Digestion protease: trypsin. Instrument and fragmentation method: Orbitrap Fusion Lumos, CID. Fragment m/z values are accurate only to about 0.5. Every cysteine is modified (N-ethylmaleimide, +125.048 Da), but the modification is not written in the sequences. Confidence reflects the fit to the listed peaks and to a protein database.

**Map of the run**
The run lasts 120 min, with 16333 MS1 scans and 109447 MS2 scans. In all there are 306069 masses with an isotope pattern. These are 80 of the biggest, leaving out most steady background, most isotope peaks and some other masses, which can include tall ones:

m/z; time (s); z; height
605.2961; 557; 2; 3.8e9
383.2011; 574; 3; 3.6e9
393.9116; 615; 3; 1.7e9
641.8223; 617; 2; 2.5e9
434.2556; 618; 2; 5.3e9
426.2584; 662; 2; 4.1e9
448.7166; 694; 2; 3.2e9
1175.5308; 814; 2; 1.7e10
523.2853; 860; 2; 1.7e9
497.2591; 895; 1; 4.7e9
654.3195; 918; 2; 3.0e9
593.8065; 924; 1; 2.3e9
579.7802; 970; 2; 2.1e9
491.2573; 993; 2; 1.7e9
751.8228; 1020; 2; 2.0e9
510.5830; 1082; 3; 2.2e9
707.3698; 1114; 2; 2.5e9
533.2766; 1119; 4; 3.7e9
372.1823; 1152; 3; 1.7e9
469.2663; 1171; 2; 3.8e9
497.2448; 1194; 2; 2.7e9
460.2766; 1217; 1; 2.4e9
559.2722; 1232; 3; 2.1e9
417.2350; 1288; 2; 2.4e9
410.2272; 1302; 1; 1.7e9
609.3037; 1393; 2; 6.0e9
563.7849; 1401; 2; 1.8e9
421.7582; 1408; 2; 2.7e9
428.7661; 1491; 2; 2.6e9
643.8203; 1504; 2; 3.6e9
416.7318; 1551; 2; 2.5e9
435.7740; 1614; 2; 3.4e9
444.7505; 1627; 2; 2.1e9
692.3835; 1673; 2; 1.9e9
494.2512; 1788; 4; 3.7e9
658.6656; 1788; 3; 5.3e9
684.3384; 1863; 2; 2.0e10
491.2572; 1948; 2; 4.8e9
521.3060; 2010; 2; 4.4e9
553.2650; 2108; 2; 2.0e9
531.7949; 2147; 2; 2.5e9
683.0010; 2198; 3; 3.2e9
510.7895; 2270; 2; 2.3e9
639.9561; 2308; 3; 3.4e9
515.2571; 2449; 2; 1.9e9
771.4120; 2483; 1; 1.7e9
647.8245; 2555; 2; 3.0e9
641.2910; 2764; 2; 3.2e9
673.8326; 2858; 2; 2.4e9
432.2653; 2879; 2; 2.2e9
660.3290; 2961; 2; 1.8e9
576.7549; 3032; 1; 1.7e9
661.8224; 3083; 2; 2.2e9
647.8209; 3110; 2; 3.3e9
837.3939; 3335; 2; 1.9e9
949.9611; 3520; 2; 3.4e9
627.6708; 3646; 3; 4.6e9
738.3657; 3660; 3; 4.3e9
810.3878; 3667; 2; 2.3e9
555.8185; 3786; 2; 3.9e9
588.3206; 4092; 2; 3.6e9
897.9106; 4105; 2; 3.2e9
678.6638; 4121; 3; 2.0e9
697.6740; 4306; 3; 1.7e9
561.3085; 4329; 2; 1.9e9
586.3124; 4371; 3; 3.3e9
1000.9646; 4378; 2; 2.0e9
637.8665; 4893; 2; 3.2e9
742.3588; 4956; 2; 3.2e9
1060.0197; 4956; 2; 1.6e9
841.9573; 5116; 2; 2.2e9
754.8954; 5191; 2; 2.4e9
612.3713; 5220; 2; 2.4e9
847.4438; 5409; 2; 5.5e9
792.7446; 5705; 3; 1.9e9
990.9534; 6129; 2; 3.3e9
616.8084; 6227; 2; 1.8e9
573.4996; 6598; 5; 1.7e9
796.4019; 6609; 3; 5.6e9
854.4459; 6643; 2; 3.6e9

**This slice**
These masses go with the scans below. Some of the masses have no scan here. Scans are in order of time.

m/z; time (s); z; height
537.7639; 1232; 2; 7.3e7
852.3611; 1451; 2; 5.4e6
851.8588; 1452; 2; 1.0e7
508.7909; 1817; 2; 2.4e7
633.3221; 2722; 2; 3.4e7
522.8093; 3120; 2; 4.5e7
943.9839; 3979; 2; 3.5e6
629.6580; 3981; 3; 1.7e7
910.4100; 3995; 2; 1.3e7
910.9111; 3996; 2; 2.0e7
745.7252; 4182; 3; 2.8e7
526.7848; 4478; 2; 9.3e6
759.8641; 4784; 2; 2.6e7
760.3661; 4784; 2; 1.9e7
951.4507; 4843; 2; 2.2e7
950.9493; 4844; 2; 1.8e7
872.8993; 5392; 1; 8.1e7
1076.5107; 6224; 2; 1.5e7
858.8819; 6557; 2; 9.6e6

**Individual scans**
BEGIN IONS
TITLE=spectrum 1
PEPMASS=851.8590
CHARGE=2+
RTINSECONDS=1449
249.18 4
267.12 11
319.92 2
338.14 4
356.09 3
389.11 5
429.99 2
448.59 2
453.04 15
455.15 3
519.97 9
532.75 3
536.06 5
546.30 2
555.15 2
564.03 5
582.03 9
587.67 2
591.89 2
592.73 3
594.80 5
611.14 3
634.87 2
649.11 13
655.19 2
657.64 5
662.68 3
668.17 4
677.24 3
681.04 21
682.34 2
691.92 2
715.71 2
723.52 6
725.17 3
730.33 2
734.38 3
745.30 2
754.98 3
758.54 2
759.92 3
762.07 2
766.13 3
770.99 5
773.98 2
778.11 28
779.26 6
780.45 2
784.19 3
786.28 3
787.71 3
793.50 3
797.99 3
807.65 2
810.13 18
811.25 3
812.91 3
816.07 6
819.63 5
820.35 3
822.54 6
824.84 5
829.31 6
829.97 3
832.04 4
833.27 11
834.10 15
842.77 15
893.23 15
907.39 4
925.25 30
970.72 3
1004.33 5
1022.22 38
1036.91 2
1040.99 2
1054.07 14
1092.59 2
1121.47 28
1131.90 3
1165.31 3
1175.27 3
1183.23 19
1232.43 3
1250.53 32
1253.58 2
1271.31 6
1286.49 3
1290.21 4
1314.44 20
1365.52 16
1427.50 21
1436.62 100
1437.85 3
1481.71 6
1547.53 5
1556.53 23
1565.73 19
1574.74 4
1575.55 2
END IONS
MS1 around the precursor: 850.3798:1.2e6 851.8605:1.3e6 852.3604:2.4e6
Fragment matches:
389.11: y3 +LEK
519.97: y4 +M
649.11: y5 +E
778.11: y6 +E
893.23: y7 +D
1022.22: y8 +E
1121.47: y9 +V
1250.53: y10 +E
1365.52: y11 +D
1436.62: y12 +A
1565.73: y13 +E
267.12: b2 +HE
338.14: b3 +A
453.04: b4 +D
582.03: b5 +E
681.04: b6 +V
810.13: b7 +E
925.25: b8 +D
1054.07: b9 +E
1183.23: b10 +E
1314.44: b11 +M
1427.50: b12 +L
1556.53: b13 +E
1004.33: y8-H2O
1232.43: y10-H2O
1547.53: y13-H2O
319.92: b3-H2O
564.03: b5-H2O
1165.31: b10-H2O
842.77: parent-H2O++
779.26: y6 isotope
811.25: b7 isotope
Putative peptide: HEADEVEDEEMLEK
Reliability: almost certain, 99%
Not ruled out: n/a

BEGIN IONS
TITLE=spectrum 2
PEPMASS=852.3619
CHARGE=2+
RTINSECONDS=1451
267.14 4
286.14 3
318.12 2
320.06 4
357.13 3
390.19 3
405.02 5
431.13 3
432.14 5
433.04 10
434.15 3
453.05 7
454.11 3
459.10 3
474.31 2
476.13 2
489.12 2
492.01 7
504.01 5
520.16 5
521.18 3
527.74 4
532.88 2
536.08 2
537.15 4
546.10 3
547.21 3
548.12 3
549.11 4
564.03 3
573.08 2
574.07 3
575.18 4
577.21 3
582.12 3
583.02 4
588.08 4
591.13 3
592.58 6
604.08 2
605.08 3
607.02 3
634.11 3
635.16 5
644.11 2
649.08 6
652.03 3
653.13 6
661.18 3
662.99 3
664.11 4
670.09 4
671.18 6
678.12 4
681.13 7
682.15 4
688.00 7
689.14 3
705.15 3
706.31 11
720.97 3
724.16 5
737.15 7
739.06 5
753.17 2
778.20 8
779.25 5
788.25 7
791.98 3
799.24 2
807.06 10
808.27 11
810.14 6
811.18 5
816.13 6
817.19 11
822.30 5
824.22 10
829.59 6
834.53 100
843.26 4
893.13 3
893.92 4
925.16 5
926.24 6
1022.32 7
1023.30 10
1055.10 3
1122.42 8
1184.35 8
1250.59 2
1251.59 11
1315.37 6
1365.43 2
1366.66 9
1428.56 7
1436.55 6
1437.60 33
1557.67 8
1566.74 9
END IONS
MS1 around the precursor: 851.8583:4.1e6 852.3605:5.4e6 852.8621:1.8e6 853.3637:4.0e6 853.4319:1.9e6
Fragment matches:
520.16: y4
649.08: y5 +E
778.20: y6 +E
1022.32: y8 +ED
1365.43: y11 +DEV
1436.55: y12 +A
267.14: b2 +HE
453.05: b4 +AD
582.12: b5 +E
681.13: b6 +V
810.14: b7 +E
925.16: b8 +D
320.06: b3-H2O
564.03: b5-H2O
653.13: a6
454.11: b4 isotope
779.25: y6 isotope
Putative peptide: HEADEVEDEEMLEK picked at isotope +1
Reliability: highly likely, 90%
Not ruled out: n/a

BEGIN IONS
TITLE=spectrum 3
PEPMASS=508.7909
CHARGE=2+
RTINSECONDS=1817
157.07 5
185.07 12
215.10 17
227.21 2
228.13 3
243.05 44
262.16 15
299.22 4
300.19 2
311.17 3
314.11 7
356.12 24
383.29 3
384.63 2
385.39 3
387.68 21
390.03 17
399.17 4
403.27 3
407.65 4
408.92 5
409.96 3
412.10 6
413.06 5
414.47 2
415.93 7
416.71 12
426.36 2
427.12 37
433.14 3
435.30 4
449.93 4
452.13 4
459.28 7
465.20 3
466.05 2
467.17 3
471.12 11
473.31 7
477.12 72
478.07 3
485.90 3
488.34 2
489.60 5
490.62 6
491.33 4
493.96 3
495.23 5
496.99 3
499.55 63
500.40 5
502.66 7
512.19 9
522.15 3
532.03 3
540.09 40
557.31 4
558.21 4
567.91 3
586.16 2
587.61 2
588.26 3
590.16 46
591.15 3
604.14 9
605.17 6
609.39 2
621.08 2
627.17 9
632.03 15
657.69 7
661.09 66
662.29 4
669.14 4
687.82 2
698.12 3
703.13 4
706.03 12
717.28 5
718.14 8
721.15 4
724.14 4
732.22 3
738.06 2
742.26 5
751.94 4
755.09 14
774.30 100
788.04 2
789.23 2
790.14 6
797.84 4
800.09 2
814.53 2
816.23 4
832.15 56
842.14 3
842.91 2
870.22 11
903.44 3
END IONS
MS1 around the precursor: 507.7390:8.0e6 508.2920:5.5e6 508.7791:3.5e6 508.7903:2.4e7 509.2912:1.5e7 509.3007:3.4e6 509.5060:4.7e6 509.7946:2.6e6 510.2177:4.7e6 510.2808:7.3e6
Fragment matches:
262.16: y2 +SR
390.03: y3 +Q
477.12: y4 +S
590.16: y5 +I
661.09: y6 +A
774.30: y7 +I
387.68: y7++
903.44: y8 +E
243.05: b2 +LE
356.12: b3 +I
427.12: b4 +A
540.09: b5 +I
627.17: b6 +S
755.09: b7 +Q
522.15: b5-H2O
215.10: a2
512.19: a5
499.55: parent-H2O++
478.07: y4 isotope
591.15: y5 isotope
Putative peptide: LEIAISQSR
Reliability: almost certain, 99%
Not ruled out: n/a

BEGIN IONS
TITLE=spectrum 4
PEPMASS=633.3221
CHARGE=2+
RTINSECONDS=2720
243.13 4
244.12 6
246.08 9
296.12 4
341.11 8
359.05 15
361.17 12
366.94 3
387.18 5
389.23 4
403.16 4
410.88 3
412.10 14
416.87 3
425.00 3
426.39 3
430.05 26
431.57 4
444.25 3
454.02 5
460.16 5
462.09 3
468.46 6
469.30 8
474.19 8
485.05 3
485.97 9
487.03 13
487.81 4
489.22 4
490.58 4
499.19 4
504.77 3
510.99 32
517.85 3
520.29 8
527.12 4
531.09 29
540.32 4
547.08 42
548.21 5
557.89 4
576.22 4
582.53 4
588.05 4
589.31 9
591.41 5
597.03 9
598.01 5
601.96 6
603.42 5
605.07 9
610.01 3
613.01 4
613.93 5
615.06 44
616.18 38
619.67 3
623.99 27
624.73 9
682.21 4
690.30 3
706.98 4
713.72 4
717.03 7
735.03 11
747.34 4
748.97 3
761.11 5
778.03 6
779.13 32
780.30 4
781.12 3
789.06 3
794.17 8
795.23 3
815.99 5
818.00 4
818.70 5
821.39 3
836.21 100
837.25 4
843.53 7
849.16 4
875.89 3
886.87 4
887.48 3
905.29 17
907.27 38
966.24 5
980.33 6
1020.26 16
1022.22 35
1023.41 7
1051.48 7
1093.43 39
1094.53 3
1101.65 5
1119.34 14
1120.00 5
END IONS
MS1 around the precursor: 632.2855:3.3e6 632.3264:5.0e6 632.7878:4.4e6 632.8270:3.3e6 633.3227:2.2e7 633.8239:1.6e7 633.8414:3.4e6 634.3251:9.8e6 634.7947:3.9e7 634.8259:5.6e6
Fragment matches:
246.08: y2 +VK
361.17: y3 +D
474.19: y4 +L
531.09: y5 +G
779.13: y7 +FT
836.21: y8 +G
907.27: y9 +A
1022.22: y10 +D
1093.43: y11 +A
547.08: y11++
359.05: b4
430.05: b5 +A
487.03: b6 +G
735.03: b8 +FT
905.29: b10 +GL
1020.26: b11 +D
1119.34: b12 +V
341.11: b4-H2O
412.10: b5-H2O
623.99: parent-H2O++
780.30: y7 isotope
837.25: y8 isotope
1023.41: y10 isotope
1094.53: y11 isotope
Putative peptide: TAADAGFTGLDVK
Reliability: almost certain, 99%
Not ruled out: n/a

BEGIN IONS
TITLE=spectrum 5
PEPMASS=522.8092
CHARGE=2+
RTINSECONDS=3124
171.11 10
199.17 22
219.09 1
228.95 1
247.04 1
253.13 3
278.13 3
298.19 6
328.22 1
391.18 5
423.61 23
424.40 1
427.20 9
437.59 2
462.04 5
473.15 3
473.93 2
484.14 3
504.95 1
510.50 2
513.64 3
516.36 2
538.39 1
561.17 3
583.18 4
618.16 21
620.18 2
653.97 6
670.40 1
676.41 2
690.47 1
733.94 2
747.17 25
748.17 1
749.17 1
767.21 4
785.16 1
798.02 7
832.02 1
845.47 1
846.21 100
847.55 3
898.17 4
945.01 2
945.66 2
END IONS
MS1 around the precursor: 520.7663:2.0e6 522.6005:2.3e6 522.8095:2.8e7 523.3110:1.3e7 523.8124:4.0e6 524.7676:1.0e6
Fragment matches:
278.13: y2 +MK
391.18: y3 +I
462.04: y4 +A
561.17: y5 +V
618.16: y6 +G
747.17: y7 +E
846.21: y8 +V
423.61: y8++
473.15: y9++ +V
199.17: b2 +VV
298.19: b3 +V
427.20: b4 +E
484.14: b5 +G
583.18: b6 +V
767.21: b8 +AI
898.17: b9 +M
171.11: a2
513.64: parent-H2O++
748.17: y7 isotope
Putative peptide: VVVEGVAIMK
Reliability: almost certain, 99%
Not ruled out: n/a

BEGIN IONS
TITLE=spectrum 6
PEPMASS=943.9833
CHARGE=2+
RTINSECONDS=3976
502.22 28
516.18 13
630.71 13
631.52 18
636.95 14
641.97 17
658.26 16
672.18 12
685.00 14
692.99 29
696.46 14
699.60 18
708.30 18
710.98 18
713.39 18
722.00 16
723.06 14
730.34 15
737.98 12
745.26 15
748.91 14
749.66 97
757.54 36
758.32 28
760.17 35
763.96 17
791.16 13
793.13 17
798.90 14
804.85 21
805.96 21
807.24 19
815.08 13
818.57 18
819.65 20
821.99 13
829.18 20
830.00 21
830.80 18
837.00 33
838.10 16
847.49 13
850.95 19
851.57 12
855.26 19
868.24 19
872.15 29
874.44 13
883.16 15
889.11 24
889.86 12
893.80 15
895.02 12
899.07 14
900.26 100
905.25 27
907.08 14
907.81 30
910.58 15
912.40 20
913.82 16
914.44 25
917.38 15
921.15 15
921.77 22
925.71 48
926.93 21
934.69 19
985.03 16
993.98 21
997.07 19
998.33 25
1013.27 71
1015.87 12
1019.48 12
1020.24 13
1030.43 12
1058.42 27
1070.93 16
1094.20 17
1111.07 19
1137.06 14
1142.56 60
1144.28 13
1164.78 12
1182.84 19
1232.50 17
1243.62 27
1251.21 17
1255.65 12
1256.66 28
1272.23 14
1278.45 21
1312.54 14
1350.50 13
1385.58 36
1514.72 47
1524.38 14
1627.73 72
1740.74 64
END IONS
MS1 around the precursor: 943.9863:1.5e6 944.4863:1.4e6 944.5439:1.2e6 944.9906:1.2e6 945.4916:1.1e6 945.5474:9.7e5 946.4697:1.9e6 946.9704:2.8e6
Fragment matches:
502.22: y4
631.52: y5 +E
745.26: y6 +N
874.44: y7 +E
1058.42: y9 +AL
1243.62: y11 +NA
749.66: y13++ +RV
829.18: b7
900.26: b8 +A
1013.27: b9 +L
1142.56: b10 +E
1256.66: b11 +N
1385.58: b12 +E
1514.72: b13 +E
1627.73: b14 +I
1740.74: b15 +I
730.34: a6
Putative peptide: SWDRVNAALENEEIIK
Reliability: almost certain, 99%
Not ruled out: n/a

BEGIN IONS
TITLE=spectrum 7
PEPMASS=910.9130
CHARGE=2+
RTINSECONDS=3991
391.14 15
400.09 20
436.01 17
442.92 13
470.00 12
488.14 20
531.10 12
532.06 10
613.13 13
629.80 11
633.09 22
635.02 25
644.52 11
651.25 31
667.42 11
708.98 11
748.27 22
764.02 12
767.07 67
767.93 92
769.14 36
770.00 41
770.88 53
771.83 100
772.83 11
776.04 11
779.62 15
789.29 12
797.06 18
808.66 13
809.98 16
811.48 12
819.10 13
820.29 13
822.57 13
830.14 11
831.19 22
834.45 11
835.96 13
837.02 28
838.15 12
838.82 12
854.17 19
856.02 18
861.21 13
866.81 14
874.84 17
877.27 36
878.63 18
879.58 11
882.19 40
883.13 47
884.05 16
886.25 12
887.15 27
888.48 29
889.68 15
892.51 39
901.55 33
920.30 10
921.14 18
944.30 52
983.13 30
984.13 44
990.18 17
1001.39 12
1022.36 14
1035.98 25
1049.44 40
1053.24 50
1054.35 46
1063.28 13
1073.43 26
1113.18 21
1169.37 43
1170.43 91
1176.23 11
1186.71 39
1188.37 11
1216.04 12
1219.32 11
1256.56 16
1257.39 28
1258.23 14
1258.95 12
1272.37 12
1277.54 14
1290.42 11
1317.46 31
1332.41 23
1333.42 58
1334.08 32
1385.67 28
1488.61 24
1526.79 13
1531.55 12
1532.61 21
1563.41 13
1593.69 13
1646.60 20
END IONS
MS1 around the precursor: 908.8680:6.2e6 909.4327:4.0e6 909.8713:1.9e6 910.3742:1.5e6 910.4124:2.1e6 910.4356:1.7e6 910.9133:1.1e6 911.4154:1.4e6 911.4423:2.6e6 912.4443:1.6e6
Fragment matches:
436.01: y4
767.07: y7 +PSF
882.19: y8 +D
983.13: y9 +T
1169.37: y11 +GE
1332.41: y12 +Y
831.19: y15++ +SEI
874.84: y16++ +S
488.14: b5
651.25: b6 +Y
837.02: b8 +GE
1053.24: b10 +TD
1531.55: b14
470.00: b5-H2O
633.09: b6-H2O
819.10: b8-H2O
920.30: b9-H2O
1219.32: b12-H2O
901.55: parent-H2O++
838.15: b8 isotope
Putative peptide: ASSEIYGETDPSFFGGR picked at isotope +1
Reliability: almost certain, 99%
Not ruled out: n/a

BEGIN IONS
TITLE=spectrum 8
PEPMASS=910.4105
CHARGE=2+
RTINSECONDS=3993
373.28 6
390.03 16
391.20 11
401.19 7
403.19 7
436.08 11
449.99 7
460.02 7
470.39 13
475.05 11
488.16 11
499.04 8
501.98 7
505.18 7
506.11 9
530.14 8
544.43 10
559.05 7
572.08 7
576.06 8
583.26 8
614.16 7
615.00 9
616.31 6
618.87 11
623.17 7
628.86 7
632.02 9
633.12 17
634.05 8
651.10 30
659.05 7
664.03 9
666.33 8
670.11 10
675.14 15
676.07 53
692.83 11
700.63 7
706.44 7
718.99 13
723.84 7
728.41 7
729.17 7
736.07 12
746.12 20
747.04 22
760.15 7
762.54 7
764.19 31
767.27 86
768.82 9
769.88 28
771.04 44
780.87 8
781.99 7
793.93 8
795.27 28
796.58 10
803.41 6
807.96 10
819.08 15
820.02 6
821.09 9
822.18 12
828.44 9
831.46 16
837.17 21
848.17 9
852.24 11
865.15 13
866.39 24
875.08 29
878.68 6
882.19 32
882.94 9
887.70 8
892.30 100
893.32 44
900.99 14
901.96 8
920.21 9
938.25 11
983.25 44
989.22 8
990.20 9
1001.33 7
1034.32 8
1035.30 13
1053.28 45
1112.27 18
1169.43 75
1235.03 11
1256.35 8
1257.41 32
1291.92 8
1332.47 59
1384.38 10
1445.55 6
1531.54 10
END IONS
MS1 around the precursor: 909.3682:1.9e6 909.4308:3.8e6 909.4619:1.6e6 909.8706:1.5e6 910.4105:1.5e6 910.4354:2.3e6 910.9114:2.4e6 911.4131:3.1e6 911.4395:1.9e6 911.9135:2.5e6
Fragment matches:
436.08: y4
583.26: y5 +F
670.11: y6 +S
767.27: y7 +P
882.19: y8 +D
983.25: y9 +T
1112.27: y10 +E
1169.43: y11 +G
1332.47: y12 +Y
1445.55: y13 +I
831.46: y15++ +SE
488.16: b5
651.10: b6 +Y
837.17: b8 +GE
938.25: b9 +T
1053.28: b10 +D
1384.38: b13 +PSF
1531.54: b14 +F
633.12: b6-H2O
819.08: b8-H2O
920.21: b9-H2O
1035.30: b10-H2O
460.02: a5
623.17: a6
634.05: b6-H2O isotope
820.02: b8-H2O isotope
Putative peptide: ASSEIYGETDPSFFGGR
Reliability: almost certain, 99%
Not ruled out: n/a

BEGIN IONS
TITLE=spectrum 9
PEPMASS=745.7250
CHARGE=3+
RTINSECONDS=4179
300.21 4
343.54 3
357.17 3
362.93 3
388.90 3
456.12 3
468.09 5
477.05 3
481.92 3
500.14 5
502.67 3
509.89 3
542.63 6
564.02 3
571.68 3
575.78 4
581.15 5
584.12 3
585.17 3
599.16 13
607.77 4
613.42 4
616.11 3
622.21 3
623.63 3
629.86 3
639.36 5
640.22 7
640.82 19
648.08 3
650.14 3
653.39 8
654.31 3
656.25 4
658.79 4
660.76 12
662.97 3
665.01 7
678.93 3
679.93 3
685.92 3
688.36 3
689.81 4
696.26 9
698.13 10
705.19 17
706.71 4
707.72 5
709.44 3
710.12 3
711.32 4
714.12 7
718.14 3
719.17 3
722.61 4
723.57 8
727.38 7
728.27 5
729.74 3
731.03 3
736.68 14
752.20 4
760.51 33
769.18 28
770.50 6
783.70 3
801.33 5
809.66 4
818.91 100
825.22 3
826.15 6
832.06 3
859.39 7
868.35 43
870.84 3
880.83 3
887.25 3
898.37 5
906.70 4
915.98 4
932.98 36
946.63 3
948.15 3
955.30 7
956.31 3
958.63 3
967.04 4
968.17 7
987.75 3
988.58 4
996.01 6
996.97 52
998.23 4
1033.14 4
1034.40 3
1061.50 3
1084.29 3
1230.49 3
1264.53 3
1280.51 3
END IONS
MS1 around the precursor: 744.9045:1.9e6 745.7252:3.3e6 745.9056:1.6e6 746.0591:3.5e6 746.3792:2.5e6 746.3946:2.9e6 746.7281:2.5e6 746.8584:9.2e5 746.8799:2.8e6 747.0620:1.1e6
Fragment matches:
362.93: y3 +TSR
898.37: y8
1280.51: y12
640.82: y12++
705.19: y13++ +E
769.18: y14++ +Q
818.91: y15++ +V
868.35: y16++ +V
932.98: y17++ +E
996.97: y19++ +GA
500.14: b5
599.16: b6 +V
698.13: b7 +V
955.30: b9 +QE
696.26: y13-H2O++
760.51: y14-H2O++
660.76: b13-H2O++ or b13-NH3++
956.31: b9 isotope
Putative peptide: LEGAEVVQEPVSVDGHIITSR
Reliability: almost certain, 99%
Not ruled out: n/a

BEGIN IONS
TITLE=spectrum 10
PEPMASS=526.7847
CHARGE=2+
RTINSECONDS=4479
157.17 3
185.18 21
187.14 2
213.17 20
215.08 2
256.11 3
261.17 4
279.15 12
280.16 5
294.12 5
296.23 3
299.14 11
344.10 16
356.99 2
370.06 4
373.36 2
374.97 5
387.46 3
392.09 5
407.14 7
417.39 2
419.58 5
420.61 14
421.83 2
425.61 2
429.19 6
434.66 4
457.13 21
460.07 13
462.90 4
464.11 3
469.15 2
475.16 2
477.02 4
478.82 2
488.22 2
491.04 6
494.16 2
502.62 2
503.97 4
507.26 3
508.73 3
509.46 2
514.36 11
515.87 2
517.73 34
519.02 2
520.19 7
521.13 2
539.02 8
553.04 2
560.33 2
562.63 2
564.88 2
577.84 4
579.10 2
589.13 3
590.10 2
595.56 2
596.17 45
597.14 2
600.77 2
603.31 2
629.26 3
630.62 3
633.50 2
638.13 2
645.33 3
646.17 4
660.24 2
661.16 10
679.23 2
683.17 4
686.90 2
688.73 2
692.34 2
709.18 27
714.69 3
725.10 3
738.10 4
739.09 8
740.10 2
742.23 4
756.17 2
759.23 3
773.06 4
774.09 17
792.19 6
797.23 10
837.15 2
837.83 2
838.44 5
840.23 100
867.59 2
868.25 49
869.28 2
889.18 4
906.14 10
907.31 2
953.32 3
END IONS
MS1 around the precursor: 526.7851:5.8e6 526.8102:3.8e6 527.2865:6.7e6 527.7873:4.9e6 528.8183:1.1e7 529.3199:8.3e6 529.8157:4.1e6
Fragment matches:
392.09: y3 +MNK
539.02: y4 +F
596.17: y5 +G
709.18: y6 +L
840.23: y7 +M
420.61: y7++
953.32: y8 +L
213.17: b2 +VL
344.10: b3 +M
457.13: b4 +L
514.36: b5 +G
661.16: b6 +F
792.19: b7 +M
906.14: b8 +N
374.97: y3-NH3
774.09: b7-H2O
889.18: b8-NH3
185.18: a2
517.73: parent-H2O++
597.14: y5 isotope
907.31: b8 isotope
Putative peptide: VLMLGFMNK
Reliability: almost certain, 99%
Not ruled out: n/a

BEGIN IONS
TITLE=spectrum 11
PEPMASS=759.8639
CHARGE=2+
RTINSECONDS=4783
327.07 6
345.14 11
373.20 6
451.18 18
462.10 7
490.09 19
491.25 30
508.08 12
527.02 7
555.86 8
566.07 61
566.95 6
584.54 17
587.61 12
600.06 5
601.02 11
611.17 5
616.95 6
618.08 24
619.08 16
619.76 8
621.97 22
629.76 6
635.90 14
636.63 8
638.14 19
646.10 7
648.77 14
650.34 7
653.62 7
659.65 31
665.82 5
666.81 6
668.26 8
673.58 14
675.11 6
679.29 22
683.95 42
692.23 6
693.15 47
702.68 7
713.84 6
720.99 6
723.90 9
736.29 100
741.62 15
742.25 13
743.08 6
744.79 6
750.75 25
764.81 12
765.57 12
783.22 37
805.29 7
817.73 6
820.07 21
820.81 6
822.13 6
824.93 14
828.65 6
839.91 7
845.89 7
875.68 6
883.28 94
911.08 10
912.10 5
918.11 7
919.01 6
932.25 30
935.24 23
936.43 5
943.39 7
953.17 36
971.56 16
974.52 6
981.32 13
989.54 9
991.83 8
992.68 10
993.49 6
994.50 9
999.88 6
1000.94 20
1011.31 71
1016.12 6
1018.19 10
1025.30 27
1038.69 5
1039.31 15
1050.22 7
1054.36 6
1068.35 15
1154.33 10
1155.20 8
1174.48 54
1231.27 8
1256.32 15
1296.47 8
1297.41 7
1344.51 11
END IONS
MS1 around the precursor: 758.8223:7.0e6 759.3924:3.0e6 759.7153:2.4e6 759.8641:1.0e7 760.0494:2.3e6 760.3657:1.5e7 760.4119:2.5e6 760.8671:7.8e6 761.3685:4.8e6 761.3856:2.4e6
Fragment matches:
451.18: y3 +YLR
566.07: y4 +D
679.29: y5 +I
736.29: y6 +G
883.28: y7 +F
1011.31: y8 +Q
1174.48: y9 +Y
587.61: y9++
638.14: y10++ +T
345.14: b4
508.08: b5 +Y
783.22: b7 +QF
1068.35: b10 +GID
1344.51: b12 +YL
327.07: b4-H2O
490.09: b5-H2O
618.08: b6-H2O
935.24: b9-H2O
750.75: parent-H2O++
566.95: y4 isotope
Putative peptide: GDATYQFGIDYLR
Reliability: almost certain, 99%
Not ruled out: n/a

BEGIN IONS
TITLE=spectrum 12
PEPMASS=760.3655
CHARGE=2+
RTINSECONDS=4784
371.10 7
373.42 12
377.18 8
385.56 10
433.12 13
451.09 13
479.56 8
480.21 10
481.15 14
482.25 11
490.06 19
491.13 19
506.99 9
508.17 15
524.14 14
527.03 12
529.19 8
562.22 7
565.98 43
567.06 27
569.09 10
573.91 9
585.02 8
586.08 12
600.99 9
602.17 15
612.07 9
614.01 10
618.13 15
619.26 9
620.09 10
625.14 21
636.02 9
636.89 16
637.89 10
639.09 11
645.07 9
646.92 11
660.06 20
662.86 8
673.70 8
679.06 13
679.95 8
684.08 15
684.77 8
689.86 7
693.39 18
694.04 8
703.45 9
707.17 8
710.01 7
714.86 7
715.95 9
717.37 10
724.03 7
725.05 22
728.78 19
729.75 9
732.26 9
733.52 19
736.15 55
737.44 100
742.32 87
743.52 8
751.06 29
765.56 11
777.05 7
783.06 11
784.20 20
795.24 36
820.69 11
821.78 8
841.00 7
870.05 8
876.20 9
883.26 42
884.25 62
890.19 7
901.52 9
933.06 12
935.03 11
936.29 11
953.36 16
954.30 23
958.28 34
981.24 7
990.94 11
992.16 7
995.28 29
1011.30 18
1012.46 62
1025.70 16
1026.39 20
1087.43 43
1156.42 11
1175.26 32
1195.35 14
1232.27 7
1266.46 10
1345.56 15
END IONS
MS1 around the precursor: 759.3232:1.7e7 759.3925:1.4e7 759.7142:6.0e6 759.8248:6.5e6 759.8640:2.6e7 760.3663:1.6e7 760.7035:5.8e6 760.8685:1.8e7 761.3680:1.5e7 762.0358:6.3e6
Fragment matches:
451.09: y3 +YLR
565.98: y4 +D
679.06: y5 +I
736.15: y6 +G
883.26: y7 +F
1011.30: y8 +Q
673.70: y11++ +ATY
508.17: b5
636.02: b6 +Q
783.06: b7 +F
953.36: b9 +GI
1156.42: y9-H2O
490.06: b5-H2O
618.13: b6-H2O
936.29: b9-NH3
433.12: y3-H2O or y7-H2O++
Putative peptide: GDATYQFGIDYLR picked at isotope +1
Reliability: highly likely, 95%
Not ruled out: n/a

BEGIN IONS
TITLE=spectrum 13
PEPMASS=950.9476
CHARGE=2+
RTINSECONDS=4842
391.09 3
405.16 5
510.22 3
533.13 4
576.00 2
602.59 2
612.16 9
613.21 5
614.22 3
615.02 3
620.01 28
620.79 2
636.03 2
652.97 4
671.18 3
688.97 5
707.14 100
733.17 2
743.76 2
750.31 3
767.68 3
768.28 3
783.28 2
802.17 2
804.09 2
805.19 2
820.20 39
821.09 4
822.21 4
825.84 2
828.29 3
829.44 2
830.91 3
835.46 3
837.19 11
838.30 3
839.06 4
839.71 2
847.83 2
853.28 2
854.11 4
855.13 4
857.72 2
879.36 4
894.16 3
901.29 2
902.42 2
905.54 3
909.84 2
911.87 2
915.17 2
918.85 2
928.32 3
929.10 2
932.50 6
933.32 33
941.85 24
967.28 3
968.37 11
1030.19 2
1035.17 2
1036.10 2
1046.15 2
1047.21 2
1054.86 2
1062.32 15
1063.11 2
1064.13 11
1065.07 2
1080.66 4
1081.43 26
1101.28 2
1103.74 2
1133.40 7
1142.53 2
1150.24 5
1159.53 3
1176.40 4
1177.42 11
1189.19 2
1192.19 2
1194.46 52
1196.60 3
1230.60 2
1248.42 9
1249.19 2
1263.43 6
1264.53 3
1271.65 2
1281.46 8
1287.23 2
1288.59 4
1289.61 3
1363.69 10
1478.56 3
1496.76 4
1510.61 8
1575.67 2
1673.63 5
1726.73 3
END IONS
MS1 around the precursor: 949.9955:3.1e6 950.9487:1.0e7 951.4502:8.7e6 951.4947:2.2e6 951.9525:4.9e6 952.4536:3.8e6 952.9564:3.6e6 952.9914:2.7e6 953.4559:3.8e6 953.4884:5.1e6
Fragment matches:
405.16: y3 +TER
533.13: y4 +Q
620.01: y5 +S
707.14: y6 +S
820.20: y7 +I
933.32: y8 +L
1062.32: y9 +E
1133.40: y10 +A
1248.42: y11 +D
1363.69: y12 +D
1510.61: y13 +F
1673.63: y14 +Y
837.19: y14++
391.09: b3 +INY
768.28: b6 +FDD
968.37: b8 +AE
1081.43: b9 +L
1194.46: b10 +I
1281.46: b11 +S
1726.73: b15
1230.60: y11-H2O
750.31: b6-H2O
1064.13: b9-NH3
1176.40: b10-H2O
1177.42: b10-NH3
1263.43: b11-H2O
1478.56: b13-H2O
510.22: a4
941.85: parent-H2O++
1065.07: b9-NH3 isotope
Putative peptide: INYFDDAELISSQTER
Reliability: almost certain, 99%
Not ruled out: n/a

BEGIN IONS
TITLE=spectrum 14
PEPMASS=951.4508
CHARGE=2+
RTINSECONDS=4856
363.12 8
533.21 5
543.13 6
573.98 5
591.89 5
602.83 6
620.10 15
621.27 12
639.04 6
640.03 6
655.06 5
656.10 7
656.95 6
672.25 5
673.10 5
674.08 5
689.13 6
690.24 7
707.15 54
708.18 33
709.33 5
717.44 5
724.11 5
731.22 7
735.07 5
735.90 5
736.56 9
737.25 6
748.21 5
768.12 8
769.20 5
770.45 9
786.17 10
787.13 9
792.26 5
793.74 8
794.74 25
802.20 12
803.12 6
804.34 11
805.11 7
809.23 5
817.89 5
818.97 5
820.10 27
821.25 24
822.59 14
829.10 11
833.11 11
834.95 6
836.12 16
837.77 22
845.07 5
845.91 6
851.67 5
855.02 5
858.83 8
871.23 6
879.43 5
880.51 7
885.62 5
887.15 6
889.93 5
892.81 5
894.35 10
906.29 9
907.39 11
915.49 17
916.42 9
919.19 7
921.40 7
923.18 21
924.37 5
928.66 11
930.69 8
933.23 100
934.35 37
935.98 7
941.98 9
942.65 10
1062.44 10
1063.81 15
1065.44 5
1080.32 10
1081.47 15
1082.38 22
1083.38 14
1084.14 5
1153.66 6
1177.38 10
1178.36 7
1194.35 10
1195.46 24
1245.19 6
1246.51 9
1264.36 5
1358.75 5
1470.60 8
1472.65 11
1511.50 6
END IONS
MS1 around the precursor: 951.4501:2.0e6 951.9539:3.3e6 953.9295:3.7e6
Fragment matches:
533.21: y4
620.10: y5 +S
707.15: y6 +S
820.10: y7 +I
933.23: y8 +L
1062.44: y9 +E
894.35: y15++
768.12: b6
1081.47: b9 +AEL
1194.35: b10 +I
689.13: y6-H2O
690.24: y6-NH3
802.20: y7-H2O
1177.38: b10-NH3
1264.36: b11-NH3
363.12: a3
941.98: parent-H2O++
803.12: y7-H2O isotope
934.35: y8 isotope
1178.36: b10-NH3 isotope
Putative peptide: INYFDDAELISSQTER picked at isotope +1
Reliability: almost certain, 99%
Not ruled out: n/a

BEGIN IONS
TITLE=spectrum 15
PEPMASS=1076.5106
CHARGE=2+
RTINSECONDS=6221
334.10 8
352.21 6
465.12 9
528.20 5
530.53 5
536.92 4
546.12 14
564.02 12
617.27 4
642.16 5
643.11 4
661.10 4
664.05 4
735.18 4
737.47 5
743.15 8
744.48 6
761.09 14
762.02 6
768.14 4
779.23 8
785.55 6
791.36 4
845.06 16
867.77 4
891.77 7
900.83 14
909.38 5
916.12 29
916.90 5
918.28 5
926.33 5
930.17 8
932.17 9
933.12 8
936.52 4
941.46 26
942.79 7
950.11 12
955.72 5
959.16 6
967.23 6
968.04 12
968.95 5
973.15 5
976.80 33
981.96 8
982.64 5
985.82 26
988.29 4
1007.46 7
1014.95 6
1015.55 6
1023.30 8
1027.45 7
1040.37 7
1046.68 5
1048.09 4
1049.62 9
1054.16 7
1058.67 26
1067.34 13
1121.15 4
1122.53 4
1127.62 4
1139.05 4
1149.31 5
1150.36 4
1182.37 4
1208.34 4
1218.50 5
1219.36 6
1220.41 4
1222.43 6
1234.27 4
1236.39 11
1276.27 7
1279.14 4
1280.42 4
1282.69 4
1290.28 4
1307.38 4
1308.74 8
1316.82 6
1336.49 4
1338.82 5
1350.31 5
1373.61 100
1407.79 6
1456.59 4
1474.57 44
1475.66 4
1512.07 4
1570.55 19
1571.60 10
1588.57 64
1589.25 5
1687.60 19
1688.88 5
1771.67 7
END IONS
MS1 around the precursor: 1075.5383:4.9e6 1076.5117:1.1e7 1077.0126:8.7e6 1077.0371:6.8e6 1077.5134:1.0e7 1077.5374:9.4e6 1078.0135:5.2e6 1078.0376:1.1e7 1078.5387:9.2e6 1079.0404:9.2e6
Fragment matches:
617.27: y5
845.06: y6 +C
916.12: y7 +A
1276.27: y10 +NFV
1373.61: y11 +P
1474.57: y12 +T
1588.57: y13 +N
1687.60: y14 +V
900.83: y15++ +L
465.12: b4
564.02: b5 +V
779.23: b7 +NT
1236.39: b11
1307.38: b12 +A
1771.67: b15 +CHV
985.82: b17++ +QA
1456.59: y12-H2O
1570.55: y13-H2O
334.10: b3-H2O
546.12: b5-H2O
661.10: b6-NH3
761.09: b7-H2O
1218.50: b11-H2O
1219.36: b11-NH3
941.46: b16-H2O++
976.80: b17-H2O++
1067.34: parent-H2O++
762.02: b7-H2O isotope
1220.41: b11-NH3 isotope
1475.66: y12 isotope
1571.60: y13-H2O isotope
Putative peptide: STYLVNTPNFVACHVQAY
Reliability: almost certain, 99%
Not ruled out: n/a

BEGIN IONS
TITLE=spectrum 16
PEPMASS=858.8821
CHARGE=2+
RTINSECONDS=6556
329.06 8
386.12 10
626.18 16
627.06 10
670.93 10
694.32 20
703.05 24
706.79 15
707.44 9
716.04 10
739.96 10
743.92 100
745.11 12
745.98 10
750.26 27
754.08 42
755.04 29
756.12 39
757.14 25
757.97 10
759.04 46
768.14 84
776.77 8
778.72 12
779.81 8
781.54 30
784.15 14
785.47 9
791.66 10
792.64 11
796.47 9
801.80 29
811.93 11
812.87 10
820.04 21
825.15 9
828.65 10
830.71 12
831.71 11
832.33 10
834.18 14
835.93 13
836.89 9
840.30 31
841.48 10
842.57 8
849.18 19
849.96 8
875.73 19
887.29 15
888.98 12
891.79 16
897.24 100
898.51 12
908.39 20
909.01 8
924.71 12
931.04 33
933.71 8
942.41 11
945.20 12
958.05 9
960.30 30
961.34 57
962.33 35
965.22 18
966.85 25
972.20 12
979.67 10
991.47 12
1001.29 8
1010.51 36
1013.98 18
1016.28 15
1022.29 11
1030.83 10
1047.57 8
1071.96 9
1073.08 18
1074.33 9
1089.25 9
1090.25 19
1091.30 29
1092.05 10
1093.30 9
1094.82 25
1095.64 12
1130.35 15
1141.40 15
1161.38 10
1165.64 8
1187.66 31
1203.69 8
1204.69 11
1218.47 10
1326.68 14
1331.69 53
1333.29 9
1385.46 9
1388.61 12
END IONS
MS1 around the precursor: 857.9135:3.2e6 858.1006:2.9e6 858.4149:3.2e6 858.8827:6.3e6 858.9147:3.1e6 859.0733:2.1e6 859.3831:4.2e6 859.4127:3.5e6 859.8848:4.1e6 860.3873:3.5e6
Fragment matches:
329.06: y2 +FY
386.12: y3 +G
703.05: y6 +FGL
840.30: y7 +H
897.24: y8 +G
1010.51: y9 +I
1141.40: y10 +M
1385.46: y12 +DE
1161.38: b10
1218.47: b11 +G
1331.69: b12 +L
1388.61: b13 +G
768.14: b14++ +F
841.48: y7 isotope
Putative peptide: TTEDEMIGHFGLGFY
Reliability: almost certain, 99%
Not ruled out: n/a

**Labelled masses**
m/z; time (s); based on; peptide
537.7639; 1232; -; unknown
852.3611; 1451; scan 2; HEADEVEDEEMLEK picked at isotope +1
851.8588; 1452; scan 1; HEADEVEDEEMLEK
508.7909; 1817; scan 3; LEIAISQSR
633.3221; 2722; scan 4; TAADAGFTGLDVK
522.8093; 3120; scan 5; VVVEGVAIMK
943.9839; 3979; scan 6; SWDRVNAALENEEIIK
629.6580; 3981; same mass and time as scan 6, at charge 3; SWDRVNAALENEEIIK
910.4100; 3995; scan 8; ASSEIYGETDPSFFGGR
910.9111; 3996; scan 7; ASSEIYGETDPSFFGGR picked at isotope +1
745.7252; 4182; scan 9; LEGAEVVQEPVSVDGHIITSR
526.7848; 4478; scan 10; VLMLGFMNK
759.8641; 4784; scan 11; GDATYQFGIDYLR
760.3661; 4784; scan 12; GDATYQFGIDYLR picked at isotope +1
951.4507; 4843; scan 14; INYFDDAELISSQTER picked at isotope +1
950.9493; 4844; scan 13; INYFDDAELISSQTER
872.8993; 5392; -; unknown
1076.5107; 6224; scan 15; STYLVNTPNFVACHVQAY
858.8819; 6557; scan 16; TTEDEMIGHFGLGFY